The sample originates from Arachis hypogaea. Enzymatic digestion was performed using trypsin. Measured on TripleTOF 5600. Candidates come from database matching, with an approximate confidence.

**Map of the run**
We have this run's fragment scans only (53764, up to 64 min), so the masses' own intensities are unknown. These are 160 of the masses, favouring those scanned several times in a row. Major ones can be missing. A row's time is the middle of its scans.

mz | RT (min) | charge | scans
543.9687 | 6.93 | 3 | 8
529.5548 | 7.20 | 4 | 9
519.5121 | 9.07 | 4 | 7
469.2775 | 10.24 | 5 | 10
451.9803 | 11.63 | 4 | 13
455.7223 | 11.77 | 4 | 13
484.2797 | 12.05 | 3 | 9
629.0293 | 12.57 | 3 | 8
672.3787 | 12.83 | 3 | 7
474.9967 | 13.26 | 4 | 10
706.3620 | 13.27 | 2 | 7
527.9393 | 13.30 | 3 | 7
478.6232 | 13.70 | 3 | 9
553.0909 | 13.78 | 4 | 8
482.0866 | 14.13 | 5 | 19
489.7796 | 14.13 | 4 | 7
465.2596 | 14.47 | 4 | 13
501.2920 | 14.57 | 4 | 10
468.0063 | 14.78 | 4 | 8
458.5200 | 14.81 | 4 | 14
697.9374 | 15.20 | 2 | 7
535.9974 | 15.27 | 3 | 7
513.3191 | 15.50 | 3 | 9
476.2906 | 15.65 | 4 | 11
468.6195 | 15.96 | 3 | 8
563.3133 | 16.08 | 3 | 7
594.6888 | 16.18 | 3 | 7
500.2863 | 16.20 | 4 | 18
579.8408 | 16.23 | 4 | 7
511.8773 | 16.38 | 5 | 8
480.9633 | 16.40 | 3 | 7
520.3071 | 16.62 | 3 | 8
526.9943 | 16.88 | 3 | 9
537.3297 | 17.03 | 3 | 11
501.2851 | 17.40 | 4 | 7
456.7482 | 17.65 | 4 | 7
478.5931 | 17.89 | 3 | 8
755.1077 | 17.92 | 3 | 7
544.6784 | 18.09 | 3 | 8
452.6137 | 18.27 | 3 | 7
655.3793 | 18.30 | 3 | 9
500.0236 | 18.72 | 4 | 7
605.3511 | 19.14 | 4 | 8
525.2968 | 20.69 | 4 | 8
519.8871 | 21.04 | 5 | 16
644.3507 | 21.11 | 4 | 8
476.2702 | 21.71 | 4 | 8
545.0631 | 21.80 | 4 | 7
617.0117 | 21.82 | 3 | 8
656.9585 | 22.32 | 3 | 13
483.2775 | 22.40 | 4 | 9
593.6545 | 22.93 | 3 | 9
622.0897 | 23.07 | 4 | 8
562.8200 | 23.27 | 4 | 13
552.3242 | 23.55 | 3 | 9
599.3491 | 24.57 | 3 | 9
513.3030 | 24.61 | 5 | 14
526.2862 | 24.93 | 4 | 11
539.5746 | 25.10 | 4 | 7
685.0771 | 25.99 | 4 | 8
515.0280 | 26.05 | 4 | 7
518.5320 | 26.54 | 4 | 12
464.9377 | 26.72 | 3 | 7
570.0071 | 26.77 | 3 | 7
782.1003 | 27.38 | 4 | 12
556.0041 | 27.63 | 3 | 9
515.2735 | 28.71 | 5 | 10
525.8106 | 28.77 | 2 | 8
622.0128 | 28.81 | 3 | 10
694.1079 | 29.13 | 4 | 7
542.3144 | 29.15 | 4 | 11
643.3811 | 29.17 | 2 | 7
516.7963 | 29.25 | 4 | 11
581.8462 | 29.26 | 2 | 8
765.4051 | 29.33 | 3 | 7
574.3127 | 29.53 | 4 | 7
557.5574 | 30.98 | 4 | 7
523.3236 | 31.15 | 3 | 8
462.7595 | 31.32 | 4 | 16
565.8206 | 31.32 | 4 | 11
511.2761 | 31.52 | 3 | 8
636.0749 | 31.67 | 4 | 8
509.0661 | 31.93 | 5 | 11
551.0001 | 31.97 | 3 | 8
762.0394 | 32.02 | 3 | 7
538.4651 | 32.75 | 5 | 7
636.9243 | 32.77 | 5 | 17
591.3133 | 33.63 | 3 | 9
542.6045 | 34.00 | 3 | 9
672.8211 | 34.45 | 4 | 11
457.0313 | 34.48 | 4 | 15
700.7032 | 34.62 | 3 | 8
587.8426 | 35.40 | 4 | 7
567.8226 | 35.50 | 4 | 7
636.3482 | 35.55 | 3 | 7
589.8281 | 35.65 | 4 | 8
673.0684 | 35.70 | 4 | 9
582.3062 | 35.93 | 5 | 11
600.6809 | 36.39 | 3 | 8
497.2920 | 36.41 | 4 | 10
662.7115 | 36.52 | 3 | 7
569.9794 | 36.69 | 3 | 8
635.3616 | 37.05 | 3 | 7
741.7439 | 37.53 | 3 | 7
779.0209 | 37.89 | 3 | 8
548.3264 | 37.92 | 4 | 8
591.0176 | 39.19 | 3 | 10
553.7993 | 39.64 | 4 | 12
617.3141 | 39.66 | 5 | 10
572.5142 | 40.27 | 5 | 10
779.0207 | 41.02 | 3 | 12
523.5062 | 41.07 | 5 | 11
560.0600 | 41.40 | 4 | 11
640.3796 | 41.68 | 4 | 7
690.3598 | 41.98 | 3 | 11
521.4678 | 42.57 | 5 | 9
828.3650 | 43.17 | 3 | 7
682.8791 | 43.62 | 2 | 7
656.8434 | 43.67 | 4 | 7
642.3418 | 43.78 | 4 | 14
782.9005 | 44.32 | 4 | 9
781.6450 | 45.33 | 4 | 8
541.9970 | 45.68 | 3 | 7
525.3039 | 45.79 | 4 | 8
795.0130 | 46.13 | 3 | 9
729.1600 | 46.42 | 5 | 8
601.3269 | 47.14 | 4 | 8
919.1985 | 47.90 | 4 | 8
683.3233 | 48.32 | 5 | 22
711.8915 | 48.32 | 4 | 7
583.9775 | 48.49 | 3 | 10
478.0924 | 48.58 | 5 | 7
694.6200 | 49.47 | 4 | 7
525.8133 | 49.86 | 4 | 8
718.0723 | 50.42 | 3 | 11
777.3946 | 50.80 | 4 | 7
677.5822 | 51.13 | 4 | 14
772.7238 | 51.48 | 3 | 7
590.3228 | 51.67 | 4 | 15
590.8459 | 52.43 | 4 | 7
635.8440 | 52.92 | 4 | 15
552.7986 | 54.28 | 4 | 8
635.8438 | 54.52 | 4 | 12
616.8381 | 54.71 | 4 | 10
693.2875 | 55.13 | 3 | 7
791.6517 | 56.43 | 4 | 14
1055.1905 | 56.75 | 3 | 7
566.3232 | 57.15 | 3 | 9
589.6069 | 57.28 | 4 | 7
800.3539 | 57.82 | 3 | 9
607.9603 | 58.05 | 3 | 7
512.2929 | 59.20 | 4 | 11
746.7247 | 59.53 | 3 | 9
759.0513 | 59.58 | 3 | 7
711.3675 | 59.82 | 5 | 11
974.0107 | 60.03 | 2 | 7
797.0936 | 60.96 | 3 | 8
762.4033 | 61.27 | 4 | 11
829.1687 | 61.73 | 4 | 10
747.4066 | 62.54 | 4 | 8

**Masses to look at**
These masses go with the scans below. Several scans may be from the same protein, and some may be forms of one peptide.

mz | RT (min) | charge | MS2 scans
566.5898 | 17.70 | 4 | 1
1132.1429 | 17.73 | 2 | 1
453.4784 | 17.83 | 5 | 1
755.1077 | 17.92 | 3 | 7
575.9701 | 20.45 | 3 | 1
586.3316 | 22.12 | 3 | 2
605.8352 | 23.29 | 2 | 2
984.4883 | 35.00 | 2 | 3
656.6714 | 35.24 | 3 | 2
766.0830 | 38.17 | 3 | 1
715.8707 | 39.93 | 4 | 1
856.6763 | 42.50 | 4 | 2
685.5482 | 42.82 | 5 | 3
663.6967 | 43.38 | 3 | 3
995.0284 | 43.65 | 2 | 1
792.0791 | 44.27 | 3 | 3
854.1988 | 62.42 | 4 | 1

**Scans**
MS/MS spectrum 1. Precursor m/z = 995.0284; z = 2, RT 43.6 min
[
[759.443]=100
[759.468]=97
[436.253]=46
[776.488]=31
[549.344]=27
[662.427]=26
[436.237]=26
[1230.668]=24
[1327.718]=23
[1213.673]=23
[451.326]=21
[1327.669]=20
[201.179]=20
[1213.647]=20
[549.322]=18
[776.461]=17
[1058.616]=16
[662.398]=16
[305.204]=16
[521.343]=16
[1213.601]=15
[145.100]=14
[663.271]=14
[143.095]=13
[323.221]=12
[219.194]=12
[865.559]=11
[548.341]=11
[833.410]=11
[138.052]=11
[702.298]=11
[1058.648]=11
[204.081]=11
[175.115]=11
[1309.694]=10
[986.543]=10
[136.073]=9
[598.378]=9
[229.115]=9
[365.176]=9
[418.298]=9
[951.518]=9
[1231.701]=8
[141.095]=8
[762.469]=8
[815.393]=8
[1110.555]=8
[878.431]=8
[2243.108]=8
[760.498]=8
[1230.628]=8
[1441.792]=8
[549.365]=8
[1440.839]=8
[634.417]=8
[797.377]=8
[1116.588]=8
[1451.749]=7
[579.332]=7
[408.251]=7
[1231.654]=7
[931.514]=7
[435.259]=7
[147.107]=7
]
Proposed peptide: [iTRAQ8plex]-MLINPNAGDPFALGVR
ID confidence: near certain, 99%
From: Protoporphyrinogen oxidase (Ahy_A09g045116, A0A445BLL4)
Peaks accounted for: a1+ 408.25, b1+ 436.25, a2+ 521.34, b2+ 549.34, a3+ 634.42, y6+ 662.40, b3+ 662.43, y7+ 759.44, b4+ 776.46, y9+ 931.51, precursor-NH3++ 986.54, b7+ 1058.62, y11+ 1116.59, b9-NH3+ 1213.60, y12+ 1213.65, b9+ 1230.63, b10-H2O+ 1309.69, y13+ 1327.67, b10+ 1327.72

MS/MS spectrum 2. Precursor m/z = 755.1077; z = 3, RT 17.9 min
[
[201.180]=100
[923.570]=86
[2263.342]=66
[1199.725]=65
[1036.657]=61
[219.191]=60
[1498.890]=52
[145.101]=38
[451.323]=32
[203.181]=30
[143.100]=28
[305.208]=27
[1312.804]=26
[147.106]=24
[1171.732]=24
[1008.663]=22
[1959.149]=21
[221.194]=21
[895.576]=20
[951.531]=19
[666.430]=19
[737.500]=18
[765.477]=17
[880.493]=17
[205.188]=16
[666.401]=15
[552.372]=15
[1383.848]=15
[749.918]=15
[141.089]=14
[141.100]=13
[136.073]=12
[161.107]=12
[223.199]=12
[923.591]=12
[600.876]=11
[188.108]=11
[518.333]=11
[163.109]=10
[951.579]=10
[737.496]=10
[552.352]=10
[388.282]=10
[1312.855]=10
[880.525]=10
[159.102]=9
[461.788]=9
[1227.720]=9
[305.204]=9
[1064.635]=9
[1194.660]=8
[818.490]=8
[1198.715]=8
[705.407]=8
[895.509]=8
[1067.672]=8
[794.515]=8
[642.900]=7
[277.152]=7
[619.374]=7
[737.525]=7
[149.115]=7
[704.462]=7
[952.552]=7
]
Proposed peptide: [iTRAQ8plex]-K[iTRAQ8plex]GEIYLADVNTK[iTRAQ8plex]
ID confidence: near certain, 99%
From: Mitochondrial outer membrane protein porin (Ahy_A03g010952, A0A445DP69)
Peaks accounted for: Imm-Y 136.07, y1+ 451.32, y2+ 552.37, y3+ 666.40, b1+ 737.53, y4+ 765.48, y5+ 880.49, a3+ 895.58, b3+ 923.57, y6+ 951.53, a4+ 1008.66, b4+ 1036.66, y7+ 1064.64, a5+ 1171.73, b5+ 1199.73, b6+ 1312.80, b7+ 1383.85, b8+ 1498.89, precursor+ 2263.34

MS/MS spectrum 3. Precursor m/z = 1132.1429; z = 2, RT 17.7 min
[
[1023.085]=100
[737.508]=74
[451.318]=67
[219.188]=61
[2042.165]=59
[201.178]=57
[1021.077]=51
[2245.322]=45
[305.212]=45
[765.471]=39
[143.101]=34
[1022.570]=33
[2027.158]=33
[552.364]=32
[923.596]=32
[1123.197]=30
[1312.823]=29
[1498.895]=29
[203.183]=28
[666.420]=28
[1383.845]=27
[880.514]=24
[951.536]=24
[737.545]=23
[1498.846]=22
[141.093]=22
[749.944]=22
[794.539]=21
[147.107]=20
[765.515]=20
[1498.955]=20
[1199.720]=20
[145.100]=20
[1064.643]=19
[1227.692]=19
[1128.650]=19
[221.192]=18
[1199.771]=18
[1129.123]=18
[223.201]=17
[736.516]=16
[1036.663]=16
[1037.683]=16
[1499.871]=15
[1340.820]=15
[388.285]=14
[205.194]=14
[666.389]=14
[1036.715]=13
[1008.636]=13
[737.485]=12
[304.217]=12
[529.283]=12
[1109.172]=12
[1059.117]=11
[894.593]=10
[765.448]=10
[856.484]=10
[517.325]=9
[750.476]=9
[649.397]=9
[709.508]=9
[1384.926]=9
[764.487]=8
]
The same neutral mass as scan 2, at another charge and at about the same time. Recurring here: that scan's b6+, b7+, b8+, y1+, y2+, y4+, y6+ and y7+.
Proposed peptide: [iTRAQ8plex]-K[iTRAQ8plex]GEIYLADVNTK[iTRAQ8plex]
ID confidence: near certain, 99%
From: Mitochondrial outer membrane protein porin (Ahy_A03g010952, A0A445DP69)
Peaks accounted for: cleaved tag 305.21, y1+ 451.32, y2+ 552.36, y3+ 666.42, a1+ 709.51, b1+ 737.51, b8++ 749.94, y4+ 765.47, b2+ 794.54, b10++ 856.48, y5+ 880.51, y6+ 951.54, b4+ 1036.66, y7+ 1064.64, b5+ 1199.72, y8+ 1227.69, b6+ 1312.82, b7+ 1383.85, b8+ 1498.90

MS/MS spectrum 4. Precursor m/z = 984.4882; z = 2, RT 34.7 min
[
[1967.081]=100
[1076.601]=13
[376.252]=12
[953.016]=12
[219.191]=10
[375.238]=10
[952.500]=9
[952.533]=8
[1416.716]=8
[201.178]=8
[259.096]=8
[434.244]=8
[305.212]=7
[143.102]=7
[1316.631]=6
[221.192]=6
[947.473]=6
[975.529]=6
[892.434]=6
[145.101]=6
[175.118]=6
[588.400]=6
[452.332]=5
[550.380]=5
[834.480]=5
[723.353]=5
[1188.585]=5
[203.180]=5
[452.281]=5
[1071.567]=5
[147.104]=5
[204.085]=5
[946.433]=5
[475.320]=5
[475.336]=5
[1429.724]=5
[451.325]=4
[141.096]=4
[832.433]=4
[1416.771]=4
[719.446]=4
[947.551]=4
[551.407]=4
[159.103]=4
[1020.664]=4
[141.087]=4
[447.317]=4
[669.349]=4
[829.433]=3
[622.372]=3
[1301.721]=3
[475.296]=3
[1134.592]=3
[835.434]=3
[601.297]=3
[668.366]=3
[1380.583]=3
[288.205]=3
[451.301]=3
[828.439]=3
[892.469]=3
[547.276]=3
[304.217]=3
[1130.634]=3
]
Proposed peptide: [iTRAQ8plex]-AVLMDLEPGTM[Oxidation]DSIR
ID confidence: toss-up, 50%
Next best: [iTRAQ8plex]-AVLMDLEPGTM[Oxidation]DSLR, toss-up, 50%
Mass alone cannot separate the I and L versions.
From: a variant or close relative of Tubulin beta chain (Ahy_B09g100240, A0A444XW61)
Peaks accounted for (best match): y1+ 175.12, y2+ 288.21, cleaved tag 305.21, y3+ 375.24, b1+ 376.25, a2+ 447.32, b2+ 475.32, b3+ 588.40, b4+ 719.45, b5+ 834.48, y8+ 892.43, b6+ 947.55, b7+ 1076.60

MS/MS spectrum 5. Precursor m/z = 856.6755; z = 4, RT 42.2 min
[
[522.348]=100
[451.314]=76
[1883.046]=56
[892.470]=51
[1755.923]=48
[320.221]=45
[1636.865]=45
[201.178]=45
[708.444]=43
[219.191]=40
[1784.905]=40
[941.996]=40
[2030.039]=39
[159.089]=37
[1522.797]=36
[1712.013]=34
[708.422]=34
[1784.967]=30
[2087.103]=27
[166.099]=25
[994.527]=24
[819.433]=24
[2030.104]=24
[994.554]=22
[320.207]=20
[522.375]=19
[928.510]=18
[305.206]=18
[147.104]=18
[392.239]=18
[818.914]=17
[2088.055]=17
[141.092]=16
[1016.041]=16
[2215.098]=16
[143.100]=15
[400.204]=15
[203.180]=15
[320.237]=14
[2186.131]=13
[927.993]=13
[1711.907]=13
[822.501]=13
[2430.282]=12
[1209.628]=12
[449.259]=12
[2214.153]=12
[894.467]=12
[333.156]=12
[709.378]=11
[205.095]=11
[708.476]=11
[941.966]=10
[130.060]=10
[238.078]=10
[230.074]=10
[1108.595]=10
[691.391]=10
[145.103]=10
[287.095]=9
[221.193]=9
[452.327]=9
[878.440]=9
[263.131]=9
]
Proposed peptide: [iTRAQ8plex]-SGPYGQIFRPDNFVFGQSGAGNN[Deamidated]WAK[iTRAQ8plex]
ID confidence: likely, 70%
Next best: [iTRAQ8plex]-SGPYGQIFRPDNFVFGQSGAGN[Deamidated]NWAK[iTRAQ8plex], long shot, 30%
The doubt is over which residue is modified.
From: Tubulin beta chain (Ahy_B09g100240, A0A444XW61)
Peaks accounted for (best match): internal FGQ 333.16, b1+ 392.24, b2+ 449.26, y1+ 451.31, y2+ 522.35, y3+ 708.44, b4+ 709.38, b12++ 818.91, b13++ 892.47, b6+ 894.47, b14++ 942.00, y6+ 994.53, y9+ 1209.63, b11+ 1522.80, b12+ 1636.87, b15+ 2030.04, b16+ 2087.10, b17+ 2215.10

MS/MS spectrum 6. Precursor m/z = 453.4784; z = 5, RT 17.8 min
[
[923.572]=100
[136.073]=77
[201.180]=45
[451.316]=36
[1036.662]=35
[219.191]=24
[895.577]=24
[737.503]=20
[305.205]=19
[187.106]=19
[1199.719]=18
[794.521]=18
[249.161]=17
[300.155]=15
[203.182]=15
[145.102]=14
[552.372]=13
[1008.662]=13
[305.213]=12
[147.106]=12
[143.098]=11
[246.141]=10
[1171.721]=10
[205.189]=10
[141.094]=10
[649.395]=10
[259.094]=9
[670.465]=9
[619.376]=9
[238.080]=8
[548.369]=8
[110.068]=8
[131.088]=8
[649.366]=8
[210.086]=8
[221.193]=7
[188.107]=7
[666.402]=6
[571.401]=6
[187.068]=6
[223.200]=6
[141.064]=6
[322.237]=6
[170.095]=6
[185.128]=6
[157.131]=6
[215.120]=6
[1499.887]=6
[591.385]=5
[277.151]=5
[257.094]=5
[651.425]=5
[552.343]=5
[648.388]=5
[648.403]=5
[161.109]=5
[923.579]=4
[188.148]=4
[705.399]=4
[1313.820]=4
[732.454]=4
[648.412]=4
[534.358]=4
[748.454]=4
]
Same neutral mass as scan 2, at another charge and at about the same time. Recurring here: scan 2's b3+, b4+, b5+, y1+, y2+ and y3+.
Proposed peptide: [iTRAQ8plex]-K[iTRAQ8plex]GEIYLADVNTK[iTRAQ8plex]
ID confidence: near certain, 99%
From: Mitochondrial outer membrane protein porin (Ahy_A03g010952, A0A445DP69)
Peaks accounted for: Imm-Y 136.07, internal GEI 300.16, cleaved tag 305.21, y1+ 451.32, y2-H2O+ 534.36, y2+ 552.37, b6-NH3++ 648.39, y3-H2O+ 648.40, y3-NH3+ 649.40, y3+ 666.40, b1+ 737.50, y4-NH3+ 748.45, b2+ 794.52, a3+ 895.58, b3+ 923.58, a4+ 1008.66, b4+ 1036.66, a5+ 1171.72, b5+ 1199.72

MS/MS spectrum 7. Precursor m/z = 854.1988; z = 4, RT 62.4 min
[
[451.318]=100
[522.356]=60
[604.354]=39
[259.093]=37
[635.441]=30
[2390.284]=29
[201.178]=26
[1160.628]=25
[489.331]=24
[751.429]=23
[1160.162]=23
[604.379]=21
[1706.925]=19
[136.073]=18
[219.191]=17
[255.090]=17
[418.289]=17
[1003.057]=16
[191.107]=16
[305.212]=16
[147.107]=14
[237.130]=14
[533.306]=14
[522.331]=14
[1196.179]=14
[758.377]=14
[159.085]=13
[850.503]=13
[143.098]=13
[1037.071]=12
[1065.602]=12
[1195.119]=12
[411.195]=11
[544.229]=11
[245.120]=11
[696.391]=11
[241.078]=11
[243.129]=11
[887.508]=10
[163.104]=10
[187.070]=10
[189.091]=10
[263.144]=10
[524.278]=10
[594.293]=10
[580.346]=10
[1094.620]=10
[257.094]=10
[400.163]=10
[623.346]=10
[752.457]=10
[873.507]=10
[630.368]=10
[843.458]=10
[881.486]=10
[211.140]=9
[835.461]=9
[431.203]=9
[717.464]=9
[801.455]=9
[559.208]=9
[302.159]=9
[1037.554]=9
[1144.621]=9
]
Proposed peptide: [iTRAQ8plex]-LAN[Deamidated]FVNTPLYVVHVMSIDAMEEIAK[iTRAQ8plex]
ID confidence: very likely, 90%
From: dihydropyrimidinase (Ahy_B03g068334, A0A445A9E1)
Peaks accounted for: cleaved tag 305.21, b1+ 418.29, y1+ 451.32, b2+ 489.33, y2+ 522.36, b3+ 604.35, y3+ 635.44, b4+ 751.43, b5+ 850.50, b13++ 887.51, b16-H2O++ 1037.07, b16-NH3++ 1037.55, b7+ 1065.60, b8-H2O+ 1144.62, b19+ 2390.28

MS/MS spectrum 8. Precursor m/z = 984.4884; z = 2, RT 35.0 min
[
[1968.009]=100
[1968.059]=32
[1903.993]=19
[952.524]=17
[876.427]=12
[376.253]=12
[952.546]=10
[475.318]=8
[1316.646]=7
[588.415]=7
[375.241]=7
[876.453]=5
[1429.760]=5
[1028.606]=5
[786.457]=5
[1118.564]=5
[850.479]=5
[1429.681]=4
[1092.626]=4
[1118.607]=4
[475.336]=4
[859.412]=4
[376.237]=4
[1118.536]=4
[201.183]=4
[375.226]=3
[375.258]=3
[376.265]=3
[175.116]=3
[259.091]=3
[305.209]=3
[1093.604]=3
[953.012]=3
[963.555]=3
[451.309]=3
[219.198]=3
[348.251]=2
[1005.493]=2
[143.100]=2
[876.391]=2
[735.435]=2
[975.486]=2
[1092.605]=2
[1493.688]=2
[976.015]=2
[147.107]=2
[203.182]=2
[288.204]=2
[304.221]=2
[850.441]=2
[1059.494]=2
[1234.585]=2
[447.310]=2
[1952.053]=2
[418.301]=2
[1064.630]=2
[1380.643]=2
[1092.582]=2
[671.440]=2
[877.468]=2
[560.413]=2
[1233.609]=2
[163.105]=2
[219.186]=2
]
Proposed peptide: [iTRAQ8plex]-AVLM[Oxidation]DLEPGTMDSIR
ID confidence: toss-up, 50%
Next best: [iTRAQ8plex]-AVLM[Oxidation]DLEPGTMDSLR, toss-up, 50%
Mass alone cannot separate the I and L versions.
From: a variant or close relative of Tubulin beta chain (Ahy_B09g100240, A0A444XW61)
Peaks accounted for (best match): y1+ 175.12, y2+ 288.20, a1+ 348.25, y3+ 375.24, b1+ 376.25, b2+ 475.32, a3+ 560.41, b4-CH4SO+ 671.44, b4+ 735.44, b5+ 850.48, y8-NH3+ 859.41, y8+ 876.43, b6+ 963.56, precursor-H2O++ 975.49, b7+ 1092.58, y10+ 1118.56, y13+ 1493.69, precursor+ 1968.01

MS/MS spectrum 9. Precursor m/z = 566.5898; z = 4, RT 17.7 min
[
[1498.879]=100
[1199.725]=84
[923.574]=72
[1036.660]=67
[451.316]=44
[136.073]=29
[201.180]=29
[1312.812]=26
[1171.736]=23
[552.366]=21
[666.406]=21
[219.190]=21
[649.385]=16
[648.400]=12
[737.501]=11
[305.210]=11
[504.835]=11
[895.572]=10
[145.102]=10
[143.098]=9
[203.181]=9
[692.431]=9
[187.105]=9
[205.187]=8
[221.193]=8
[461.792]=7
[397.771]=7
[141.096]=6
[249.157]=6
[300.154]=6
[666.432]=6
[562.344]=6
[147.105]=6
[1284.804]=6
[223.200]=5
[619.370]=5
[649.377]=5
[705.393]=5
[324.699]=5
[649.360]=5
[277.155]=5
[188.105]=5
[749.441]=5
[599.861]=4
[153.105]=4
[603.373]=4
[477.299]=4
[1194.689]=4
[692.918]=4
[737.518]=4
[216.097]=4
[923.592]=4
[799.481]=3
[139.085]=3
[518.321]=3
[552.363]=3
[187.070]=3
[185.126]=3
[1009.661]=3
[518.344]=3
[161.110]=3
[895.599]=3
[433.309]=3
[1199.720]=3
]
Same neutral mass as scan 6, in a different charge state and at about the same time. Shared peaks include that scan's b1+, b3+, b4+, b5+, y1+, y2+ and y3+.
Proposed peptide: [iTRAQ8plex]-K[iTRAQ8plex]GEIYLADVNTK[iTRAQ8plex]
ID confidence: near certain, 99%
From: Mitochondrial outer membrane protein porin (Ahy_A03g010952, A0A445DP69)
Peaks accounted for: Imm-Y 136.07, internal GE 187.07, internal NT-CO 188.11, internal NT 216.10, internal IY 277.16, internal GEI 300.15, cleaved tag 305.21, y3-H2O++ 324.70, b2++ 397.77, y1-H2O+ 433.31, y1+ 451.32, y2+ 552.37, precursor-NH3++++ 562.34, y3-H2O+ 648.40, y3-NH3+ 649.39, y3+ 666.41, b7++ 692.43, b1+ 737.52, b9++ 799.48, a3+ 895.57, b3+ 923.57, b4+ 1036.66, a5+ 1171.74, b5+ 1199.73, b6+ 1312.81, b8+ 1498.88

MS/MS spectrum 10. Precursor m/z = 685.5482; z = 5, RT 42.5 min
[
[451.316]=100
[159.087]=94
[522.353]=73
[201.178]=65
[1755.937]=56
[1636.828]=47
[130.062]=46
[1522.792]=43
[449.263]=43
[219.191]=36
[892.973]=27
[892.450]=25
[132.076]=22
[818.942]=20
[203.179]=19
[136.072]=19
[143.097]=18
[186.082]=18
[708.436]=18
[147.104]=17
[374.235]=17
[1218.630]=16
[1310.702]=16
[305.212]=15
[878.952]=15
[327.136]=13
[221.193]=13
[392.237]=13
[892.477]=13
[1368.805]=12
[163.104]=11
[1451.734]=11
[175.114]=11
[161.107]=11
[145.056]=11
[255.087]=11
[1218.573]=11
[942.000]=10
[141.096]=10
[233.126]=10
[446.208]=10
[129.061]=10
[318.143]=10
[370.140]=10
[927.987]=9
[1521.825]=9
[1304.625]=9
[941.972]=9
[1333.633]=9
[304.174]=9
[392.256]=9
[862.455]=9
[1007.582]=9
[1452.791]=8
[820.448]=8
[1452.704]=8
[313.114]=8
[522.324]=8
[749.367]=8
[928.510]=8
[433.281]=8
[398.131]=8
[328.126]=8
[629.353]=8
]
Proposed peptide: [iTRAQ8plex]-SGPYGQIFRPDNFVFGQSGAGNNWAK[iTRAQ8plex] isolated at M+1
ID confidence: toss-up, 50%
Next best: [iTRAQ8plex]-SGPYGQIFRPDNFVFGQSGAGNN[Deamidated]WAK[iTRAQ8plex], long shot, 20%; [iTRAQ8plex]-SGPYGQIFRPDNFVFGQSGAGN[Deamidated]NWAK[iTRAQ8plex], long shot, 10%; [iTRAQ8plex]-SGPYGQIFRPDNFVFGQ[Deamidated]SGAGNNWAK[iTRAQ8plex], long shot, 10%
From: Tubulin beta chain (Ahy_B09g100240, A0A444XW61)
Peaks accounted for (best match): cleaved tag 305.21, internal GPY 318.14, b1+ 392.24, b2+ 449.26, y1+ 451.32, y2+ 522.35, y3+ 708.44, b13++ 892.45, y15-H2O++ 941.97, b14++ 942.00, b9+ 1310.70, b11+ 1522.79, b12+ 1636.83

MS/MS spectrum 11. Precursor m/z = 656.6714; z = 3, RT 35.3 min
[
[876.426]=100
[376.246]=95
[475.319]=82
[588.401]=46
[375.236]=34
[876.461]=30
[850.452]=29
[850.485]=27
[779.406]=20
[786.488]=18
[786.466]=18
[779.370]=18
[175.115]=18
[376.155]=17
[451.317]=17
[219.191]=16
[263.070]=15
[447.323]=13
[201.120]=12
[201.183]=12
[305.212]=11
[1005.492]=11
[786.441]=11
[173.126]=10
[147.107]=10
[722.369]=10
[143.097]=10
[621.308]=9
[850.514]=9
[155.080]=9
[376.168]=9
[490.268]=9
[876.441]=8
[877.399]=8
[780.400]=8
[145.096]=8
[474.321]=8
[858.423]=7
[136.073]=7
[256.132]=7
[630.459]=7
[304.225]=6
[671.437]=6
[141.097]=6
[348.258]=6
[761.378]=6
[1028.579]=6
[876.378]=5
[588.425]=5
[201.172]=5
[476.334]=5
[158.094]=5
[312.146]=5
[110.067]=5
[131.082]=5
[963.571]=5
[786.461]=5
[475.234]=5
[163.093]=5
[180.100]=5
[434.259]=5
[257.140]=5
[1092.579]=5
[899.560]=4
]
Proposed peptide: [iTRAQ8plex]-AVLM[Oxidation]DLEPGTMDSIR
ID confidence: toss-up, 50%
Next best: [iTRAQ8plex]-AVLM[Oxidation]DLEPGTMDSLR, toss-up, 50%
Mass alone cannot separate the I and L versions.
From: a variant or close relative of Tubulin beta chain (Ahy_B09g100240, A0A444XW61)
Peaks accounted for (best match): internal PG 155.08, y1-NH3+ 158.09, internal PGT 256.13, internal M[Oxidation]D 263.07, cleaved tag 305.21, a1+ 348.26, y3+ 375.24, internal LM[Oxidation]D 376.16, b1+ 376.25, a2+ 447.32, b2+ 475.32, y4+ 490.27, b3+ 588.40, y5+ 621.31, b4-CH4SO+ 671.44, y7+ 779.37, b5-CH4SO+ 786.47, b5+ 850.45, y8-H2O+ 858.42, y8+ 876.43, b7+ 1092.58

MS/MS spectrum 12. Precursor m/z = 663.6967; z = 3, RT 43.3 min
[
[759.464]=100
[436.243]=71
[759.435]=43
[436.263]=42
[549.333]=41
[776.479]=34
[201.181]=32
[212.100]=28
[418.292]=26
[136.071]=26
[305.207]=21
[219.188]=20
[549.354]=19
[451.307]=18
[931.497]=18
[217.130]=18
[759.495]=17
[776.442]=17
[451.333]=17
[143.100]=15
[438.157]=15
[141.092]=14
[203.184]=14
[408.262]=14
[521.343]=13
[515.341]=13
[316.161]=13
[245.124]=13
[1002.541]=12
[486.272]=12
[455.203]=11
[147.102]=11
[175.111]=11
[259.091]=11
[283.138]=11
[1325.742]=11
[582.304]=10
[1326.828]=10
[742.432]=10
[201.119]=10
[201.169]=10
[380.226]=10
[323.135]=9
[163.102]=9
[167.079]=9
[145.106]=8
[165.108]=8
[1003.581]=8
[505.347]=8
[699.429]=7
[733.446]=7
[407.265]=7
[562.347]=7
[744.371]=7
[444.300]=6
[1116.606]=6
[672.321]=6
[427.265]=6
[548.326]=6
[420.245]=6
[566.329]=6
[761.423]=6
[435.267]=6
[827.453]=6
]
The same neutral mass as scan 1, at another charge and at about the same time. The peaks in common include that scan's b2+, b4+ and y9+.
Proposed peptide: [iTRAQ8plex]-MLINPNAGDPFALGVR
ID confidence: very likely, 90%
From: Protoporphyrinogen oxidase (Ahy_A09g045116, A0A445BLL4)
Peaks accounted for: y7++ 380.23, a1+ 408.26, y4-NH3+ 427.27, y4+ 444.30, internal PFALG 486.27, a2+ 521.34, b2+ 549.33, y7-NH3+ 742.43, b4-NH3+ 759.44, y7+ 759.46, b4+ 776.48, y9+ 931.50, y10+ 1002.54

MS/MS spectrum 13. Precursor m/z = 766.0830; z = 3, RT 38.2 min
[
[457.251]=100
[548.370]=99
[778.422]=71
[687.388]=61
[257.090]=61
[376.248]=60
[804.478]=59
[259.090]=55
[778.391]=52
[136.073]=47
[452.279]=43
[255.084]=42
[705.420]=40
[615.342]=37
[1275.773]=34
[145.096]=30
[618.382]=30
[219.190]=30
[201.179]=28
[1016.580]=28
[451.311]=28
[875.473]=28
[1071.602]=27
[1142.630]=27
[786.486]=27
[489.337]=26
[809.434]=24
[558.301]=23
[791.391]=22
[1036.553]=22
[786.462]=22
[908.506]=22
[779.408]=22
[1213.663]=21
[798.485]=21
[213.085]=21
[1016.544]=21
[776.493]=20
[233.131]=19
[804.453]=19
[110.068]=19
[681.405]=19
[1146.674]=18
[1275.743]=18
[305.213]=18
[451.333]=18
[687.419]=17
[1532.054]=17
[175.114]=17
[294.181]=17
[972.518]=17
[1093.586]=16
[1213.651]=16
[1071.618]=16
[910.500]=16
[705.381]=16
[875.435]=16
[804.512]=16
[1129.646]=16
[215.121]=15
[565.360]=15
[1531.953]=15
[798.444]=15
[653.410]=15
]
Proposed peptide: [iTRAQ8plex]-FYYPPVAAVSVSYPK[iTRAQ8plex]
ID confidence: near certain, 99%
From: Protoporphyrinogen oxidase (Ahy_A09g045116, A0A445BLL4)
Peaks accounted for: Imm-Y 136.07, internal PPV 294.18, cleaved tag 305.21, y1+ 451.31, b1+ 452.28, y2+ 548.37, b2+ 615.34, b3+ 778.42, b4+ 875.47, b5+ 972.52, b6+ 1071.60, b7+ 1142.63, b8+ 1213.65

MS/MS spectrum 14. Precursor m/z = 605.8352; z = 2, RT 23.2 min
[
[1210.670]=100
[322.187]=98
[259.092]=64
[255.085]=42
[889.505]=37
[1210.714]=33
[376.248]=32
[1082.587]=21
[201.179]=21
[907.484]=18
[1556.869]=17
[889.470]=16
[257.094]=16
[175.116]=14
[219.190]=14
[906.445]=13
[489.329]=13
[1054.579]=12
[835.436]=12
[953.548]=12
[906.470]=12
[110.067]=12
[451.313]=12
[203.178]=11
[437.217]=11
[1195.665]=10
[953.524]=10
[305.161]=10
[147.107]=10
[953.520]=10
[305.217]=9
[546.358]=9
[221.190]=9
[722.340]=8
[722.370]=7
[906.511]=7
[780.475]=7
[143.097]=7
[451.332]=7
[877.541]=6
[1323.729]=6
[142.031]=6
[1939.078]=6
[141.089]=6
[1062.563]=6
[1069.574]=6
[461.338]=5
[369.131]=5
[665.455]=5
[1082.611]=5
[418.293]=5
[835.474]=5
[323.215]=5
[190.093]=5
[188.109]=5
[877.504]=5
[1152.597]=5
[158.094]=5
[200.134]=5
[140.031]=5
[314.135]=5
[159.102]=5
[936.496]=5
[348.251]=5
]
Proposed peptide: [iTRAQ8plex]-ALGIDDFR
ID confidence: near certain, 99%
From: dihydropyrimidinase (Ahy_B03g068334, A0A445A9E1)
Peaks accounted for: y1-NH3+ 158.09, y1+ 175.12, y2-NH3+ 305.16, y2+ 322.19, a1+ 348.25, b1+ 376.25, y3+ 437.22, a2+ 461.34, b2+ 489.33, b3+ 546.36, y6+ 722.34, y7+ 835.44, b6+ 889.51, precursor+ 1210.67

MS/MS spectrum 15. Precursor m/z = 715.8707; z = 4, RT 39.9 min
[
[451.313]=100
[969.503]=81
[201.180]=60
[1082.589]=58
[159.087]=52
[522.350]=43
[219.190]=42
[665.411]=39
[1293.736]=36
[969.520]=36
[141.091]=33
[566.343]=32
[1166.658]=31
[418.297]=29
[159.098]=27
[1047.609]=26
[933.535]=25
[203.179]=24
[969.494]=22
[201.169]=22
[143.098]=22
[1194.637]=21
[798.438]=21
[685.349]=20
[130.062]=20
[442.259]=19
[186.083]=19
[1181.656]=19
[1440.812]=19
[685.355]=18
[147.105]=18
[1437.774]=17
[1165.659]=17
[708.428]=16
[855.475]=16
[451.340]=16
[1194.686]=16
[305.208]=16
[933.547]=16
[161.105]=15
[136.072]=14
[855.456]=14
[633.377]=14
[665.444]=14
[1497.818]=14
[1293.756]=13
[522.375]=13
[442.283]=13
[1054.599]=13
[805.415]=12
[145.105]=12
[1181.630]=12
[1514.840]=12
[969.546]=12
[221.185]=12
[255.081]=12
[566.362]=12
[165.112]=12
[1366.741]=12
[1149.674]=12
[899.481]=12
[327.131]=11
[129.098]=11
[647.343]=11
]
Proposed peptide: [iTRAQ8plex]-IFRPDNFVFGQNGAGNNWAK[iTRAQ8plex]
ID confidence: near certain, 99%
From: a variant or close relative of Tubulin beta chain (Ahy_B09g100240, A0A444XW61)
Peaks accounted for: internal PDN 327.13, b1+ 418.30, y1+ 451.31, y2+ 522.35, y3+ 708.43, b5+ 933.55, b6+ 1047.61, a7+ 1166.66, b7+ 1194.64, b8+ 1293.74, b9+ 1440.81, b10+ 1497.82

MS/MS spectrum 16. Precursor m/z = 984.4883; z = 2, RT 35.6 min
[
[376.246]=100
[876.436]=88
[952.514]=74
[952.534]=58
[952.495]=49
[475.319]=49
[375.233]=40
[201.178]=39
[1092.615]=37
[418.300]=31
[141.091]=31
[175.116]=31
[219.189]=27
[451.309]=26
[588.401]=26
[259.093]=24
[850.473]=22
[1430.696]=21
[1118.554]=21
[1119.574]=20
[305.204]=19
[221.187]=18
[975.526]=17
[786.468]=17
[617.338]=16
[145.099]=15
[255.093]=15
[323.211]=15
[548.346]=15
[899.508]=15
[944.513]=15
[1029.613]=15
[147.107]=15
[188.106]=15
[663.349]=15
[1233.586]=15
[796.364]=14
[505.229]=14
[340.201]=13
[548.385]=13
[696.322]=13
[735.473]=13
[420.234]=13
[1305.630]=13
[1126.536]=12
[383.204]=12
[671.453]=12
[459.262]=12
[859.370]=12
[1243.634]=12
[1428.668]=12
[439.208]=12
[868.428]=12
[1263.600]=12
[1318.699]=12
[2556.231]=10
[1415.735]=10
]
Proposed peptide: [iTRAQ8plex]-AVLM[Oxidation]DLEPGTMDSIR
ID confidence: toss-up, 50%
Next best: [iTRAQ8plex]-AVLM[Oxidation]DLEPGTMDSLR, toss-up, 50%
Mass alone cannot separate the I and L versions.
From: a variant or close relative of Tubulin beta chain (Ahy_B09g100240, A0A444XW61)
Peaks accounted for (best match): y1+ 175.12, y3+ 375.23, b1+ 376.25, b2+ 475.32, b3+ 588.40, b5-CH4SO+ 786.47, b5+ 850.47, y8+ 876.44, precursor-CH4SO++ 952.51, y10+ 1118.55, y11+ 1233.59

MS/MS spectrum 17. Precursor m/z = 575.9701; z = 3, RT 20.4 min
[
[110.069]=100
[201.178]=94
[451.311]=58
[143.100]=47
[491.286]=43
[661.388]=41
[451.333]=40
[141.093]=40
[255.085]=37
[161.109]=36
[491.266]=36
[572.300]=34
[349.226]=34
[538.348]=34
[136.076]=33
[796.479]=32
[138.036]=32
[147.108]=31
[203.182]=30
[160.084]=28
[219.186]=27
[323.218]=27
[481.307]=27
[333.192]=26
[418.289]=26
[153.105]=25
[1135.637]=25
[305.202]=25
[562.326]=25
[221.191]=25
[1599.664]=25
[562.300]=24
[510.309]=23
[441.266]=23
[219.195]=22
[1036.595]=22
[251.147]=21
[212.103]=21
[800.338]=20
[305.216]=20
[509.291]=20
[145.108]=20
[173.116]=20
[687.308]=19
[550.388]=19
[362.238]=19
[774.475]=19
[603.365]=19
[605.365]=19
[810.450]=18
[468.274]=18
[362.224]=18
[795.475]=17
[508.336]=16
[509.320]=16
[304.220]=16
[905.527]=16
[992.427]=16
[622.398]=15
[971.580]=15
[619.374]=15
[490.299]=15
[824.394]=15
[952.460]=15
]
Proposed peptide: [iTRAQ8plex]-AN[Deamidated]AVIQHDWNPR
ID confidence: likely, 65%
From: Mitochondrial outer membrane protein porin (Ahy_A03g010952, A0A445DP69), if the peptide is right
Peaks accounted for: Imm-H 110.07, cleaved tag 305.22, b2+ 491.29, b3+ 562.33, y4+ 572.30, b4+ 661.39, b5+ 774.48, y6+ 824.39, y7+ 952.46

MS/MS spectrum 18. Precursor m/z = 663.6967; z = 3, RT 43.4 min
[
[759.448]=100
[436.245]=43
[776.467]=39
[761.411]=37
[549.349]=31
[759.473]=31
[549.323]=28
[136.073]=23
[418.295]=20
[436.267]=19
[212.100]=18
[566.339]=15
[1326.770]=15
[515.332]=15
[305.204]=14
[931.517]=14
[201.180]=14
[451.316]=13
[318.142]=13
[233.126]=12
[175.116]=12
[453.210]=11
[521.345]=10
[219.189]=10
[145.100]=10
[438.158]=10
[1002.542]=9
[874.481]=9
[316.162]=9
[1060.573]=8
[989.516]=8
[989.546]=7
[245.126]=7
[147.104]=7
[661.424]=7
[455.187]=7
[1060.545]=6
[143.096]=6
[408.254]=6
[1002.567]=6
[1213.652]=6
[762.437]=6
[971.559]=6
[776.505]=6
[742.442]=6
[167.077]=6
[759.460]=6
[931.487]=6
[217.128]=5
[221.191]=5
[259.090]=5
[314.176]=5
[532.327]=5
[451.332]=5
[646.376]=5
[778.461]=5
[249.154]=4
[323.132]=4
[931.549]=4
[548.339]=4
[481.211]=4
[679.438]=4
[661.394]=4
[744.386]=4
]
Same precursor as scan 12 and at about the same time. Recurring here: scan 12's b4+, y7+, y9+ and y10+.
Proposed peptide: [iTRAQ8plex]-MLINPNAGDPFALGVR
ID confidence: near certain, 99%
From: Protoporphyrinogen oxidase (Ahy_A09g045116, A0A445BLL4)
Peaks accounted for: y1+ 175.12, y3-NH3+ 314.18, a1+ 408.25, b1+ 436.25, internal PNAGD 455.19, y5+ 515.33, a2+ 521.35, y7+ 759.45, b4+ 776.47, y8+ 874.48, y9+ 931.49, y10+ 1002.54, y12+ 1213.65

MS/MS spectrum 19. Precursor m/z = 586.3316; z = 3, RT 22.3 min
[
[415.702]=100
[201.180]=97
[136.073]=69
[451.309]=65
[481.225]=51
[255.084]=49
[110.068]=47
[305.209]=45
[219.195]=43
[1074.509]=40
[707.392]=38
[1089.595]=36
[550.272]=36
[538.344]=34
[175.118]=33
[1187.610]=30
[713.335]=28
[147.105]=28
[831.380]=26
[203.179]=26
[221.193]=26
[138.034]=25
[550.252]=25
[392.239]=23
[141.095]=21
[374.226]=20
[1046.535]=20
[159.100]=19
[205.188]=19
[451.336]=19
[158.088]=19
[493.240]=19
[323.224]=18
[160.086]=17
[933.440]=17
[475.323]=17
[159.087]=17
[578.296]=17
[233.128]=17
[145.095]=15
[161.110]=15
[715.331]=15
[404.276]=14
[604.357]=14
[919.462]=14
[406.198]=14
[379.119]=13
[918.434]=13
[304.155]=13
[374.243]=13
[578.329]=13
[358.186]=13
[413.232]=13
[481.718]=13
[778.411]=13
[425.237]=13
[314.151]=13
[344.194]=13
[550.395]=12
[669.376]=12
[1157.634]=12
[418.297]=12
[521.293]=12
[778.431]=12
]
Proposed peptide: [iTRAQ8plex]-SISDAAADALSK[iTRAQ8plex]
ID confidence: long shot, 35%
Next best: [iTRAQ8plex]-EIEK[iTRAQ8plex]VGSSSGR, long shot, 15%
Different peptides fit this precursor.
From: Protoporphyrinogen oxidase (Ahy_A09g045116, A0A445BLL4), if the peptide is right
Peaks accounted for (best match): b1+ 392.24, y2+ 538.34, b4+ 707.39, b5+ 778.43

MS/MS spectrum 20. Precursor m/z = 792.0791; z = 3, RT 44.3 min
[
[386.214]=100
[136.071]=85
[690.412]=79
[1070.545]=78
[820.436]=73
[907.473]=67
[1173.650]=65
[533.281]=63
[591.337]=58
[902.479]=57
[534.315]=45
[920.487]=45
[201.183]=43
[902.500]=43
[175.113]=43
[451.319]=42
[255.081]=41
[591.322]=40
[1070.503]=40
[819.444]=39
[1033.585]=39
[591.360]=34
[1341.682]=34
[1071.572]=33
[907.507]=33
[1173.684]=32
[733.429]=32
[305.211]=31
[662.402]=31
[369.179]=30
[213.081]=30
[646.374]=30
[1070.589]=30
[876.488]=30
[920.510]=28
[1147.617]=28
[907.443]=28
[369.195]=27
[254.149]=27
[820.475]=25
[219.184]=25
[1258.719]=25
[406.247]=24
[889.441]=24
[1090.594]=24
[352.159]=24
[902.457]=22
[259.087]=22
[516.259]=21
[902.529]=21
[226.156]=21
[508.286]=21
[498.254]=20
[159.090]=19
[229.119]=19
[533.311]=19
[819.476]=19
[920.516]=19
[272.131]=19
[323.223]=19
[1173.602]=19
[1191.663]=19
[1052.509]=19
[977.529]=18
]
Proposed peptide: [iTRAQ8plex]-TQGVETLGTIYSSSLFPNR
ID confidence: near certain, 99%
From: Protoporphyrinogen oxidase (Ahy_A09g045116, A0A445BLL4)
Peaks accounted for: internal VE 229.12, y2-NH3+ 272.13, cleaved tag 305.21, y3-NH3+ 369.20, y3+ 386.21, y4-NH3+ 516.26, y4+ 533.28, b2+ 534.32, b3+ 591.34, y5+ 646.37, b4+ 690.41, b5+ 819.44, y7+ 820.44, y8-H2O+ 889.44, b6-H2O+ 902.48, y8+ 907.47, b6+ 920.51, b7+ 1033.59, y9-H2O+ 1052.51, y9+ 1070.55, b8+ 1090.59, b9-H2O+ 1173.65, b9+ 1191.66, y12+ 1341.68

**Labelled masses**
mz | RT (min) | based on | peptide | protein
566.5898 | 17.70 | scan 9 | [iTRAQ8plex]-K[iTRAQ8plex]GEIYLADVNTK[iTRAQ8plex] | Mitochondrial outer membrane protein porin (A0A445DP69)
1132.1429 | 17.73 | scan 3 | [iTRAQ8plex]-K[iTRAQ8plex]GEIYLADVNTK[iTRAQ8plex] | Mitochondrial outer membrane protein porin (A0A445DP69)
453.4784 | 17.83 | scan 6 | [iTRAQ8plex]-K[iTRAQ8plex]GEIYLADVNTK[iTRAQ8plex] | Mitochondrial outer membrane protein porin (A0A445DP69)
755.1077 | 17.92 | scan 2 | [iTRAQ8plex]-K[iTRAQ8plex]GEIYLADVNTK[iTRAQ8plex] | Mitochondrial outer membrane protein porin (A0A445DP69)
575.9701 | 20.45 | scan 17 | [iTRAQ8plex]-AN[Deamidated]AVIQHDWNPR (uncertain) | Mitochondrial outer membrane protein porin (A0A445DP69), if the peptide is right
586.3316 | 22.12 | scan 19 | [iTRAQ8plex]-SISDAAADALSK[iTRAQ8plex] (only a guess) | Protoporphyrinogen oxidase (A0A445BLL4), if the peptide is right
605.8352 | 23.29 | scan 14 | [iTRAQ8plex]-ALGIDDFR | dihydropyrimidinase (A0A445A9E1)
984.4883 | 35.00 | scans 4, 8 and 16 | [iTRAQ8plex]-AVLM[Oxidation]DLEPGTMDSIR (I or L uncertain) | a variant or close relative of Tubulin beta chain (A0A444XW61)
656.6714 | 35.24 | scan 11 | [iTRAQ8plex]-AVLM[Oxidation]DLEPGTMDSIR (I or L uncertain) | a variant or close relative of Tubulin beta chain (A0A444XW61)
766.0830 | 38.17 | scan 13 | [iTRAQ8plex]-FYYPPVAAVSVSYPK[iTRAQ8plex] | Protoporphyrinogen oxidase (A0A445BLL4)
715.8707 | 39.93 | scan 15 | [iTRAQ8plex]-IFRPDNFVFGQNGAGNNWAK[iTRAQ8plex] | a variant or close relative of Tubulin beta chain (A0A444XW61)
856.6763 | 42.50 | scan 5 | [iTRAQ8plex]-SGPYGQIFRPDNFVFGQSGAGNN[Deamidated]WAK[iTRAQ8plex] (site uncertain) | Tubulin beta chain (A0A444XW61)
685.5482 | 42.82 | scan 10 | [iTRAQ8plex]-SGPYGQIFRPDNFVFGQSGAGNNWAK[iTRAQ8plex] isolated at M+1 (modification uncertain) | Tubulin beta chain (A0A444XW61)
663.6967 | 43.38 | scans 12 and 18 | [iTRAQ8plex]-MLINPNAGDPFALGVR | Protoporphyrinogen oxidase (A0A445BLL4)
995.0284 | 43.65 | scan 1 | [iTRAQ8plex]-MLINPNAGDPFALGVR | Protoporphyrinogen oxidase (A0A445BLL4)
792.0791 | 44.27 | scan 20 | [iTRAQ8plex]-TQGVETLGTIYSSSLFPNR | Protoporphyrinogen oxidase (A0A445BLL4)
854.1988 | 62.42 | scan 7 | [iTRAQ8plex]-LAN[Deamidated]FVNTPLYVVHVMSIDAMEEIAK[iTRAQ8plex] | dihydropyrimidinase (A0A445A9E1)

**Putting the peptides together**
- Scans 1, 12, 13, 18 and 20: 3 peptides of Protoporphyrinogen oxidase (Ahy_A09g045116, A0A445BLL4). These scans cover residues 381-395, 418-436 and 475-490 of its 558 residues. Scan 19 may belong here too.
- Scans 4, 5, 8, 10, 11, 15 and 16: 3 peptides of Tubulin beta chain (Ahy_B09g100240, A0A444XW61) or of its close relatives.
- Scans 7 and 14: 2 peptides of dihydropyrimidinase (Ahy_B03g068334, A0A445A9E1). These scans cover residues 276-300 and 375-382 of its 536 residues.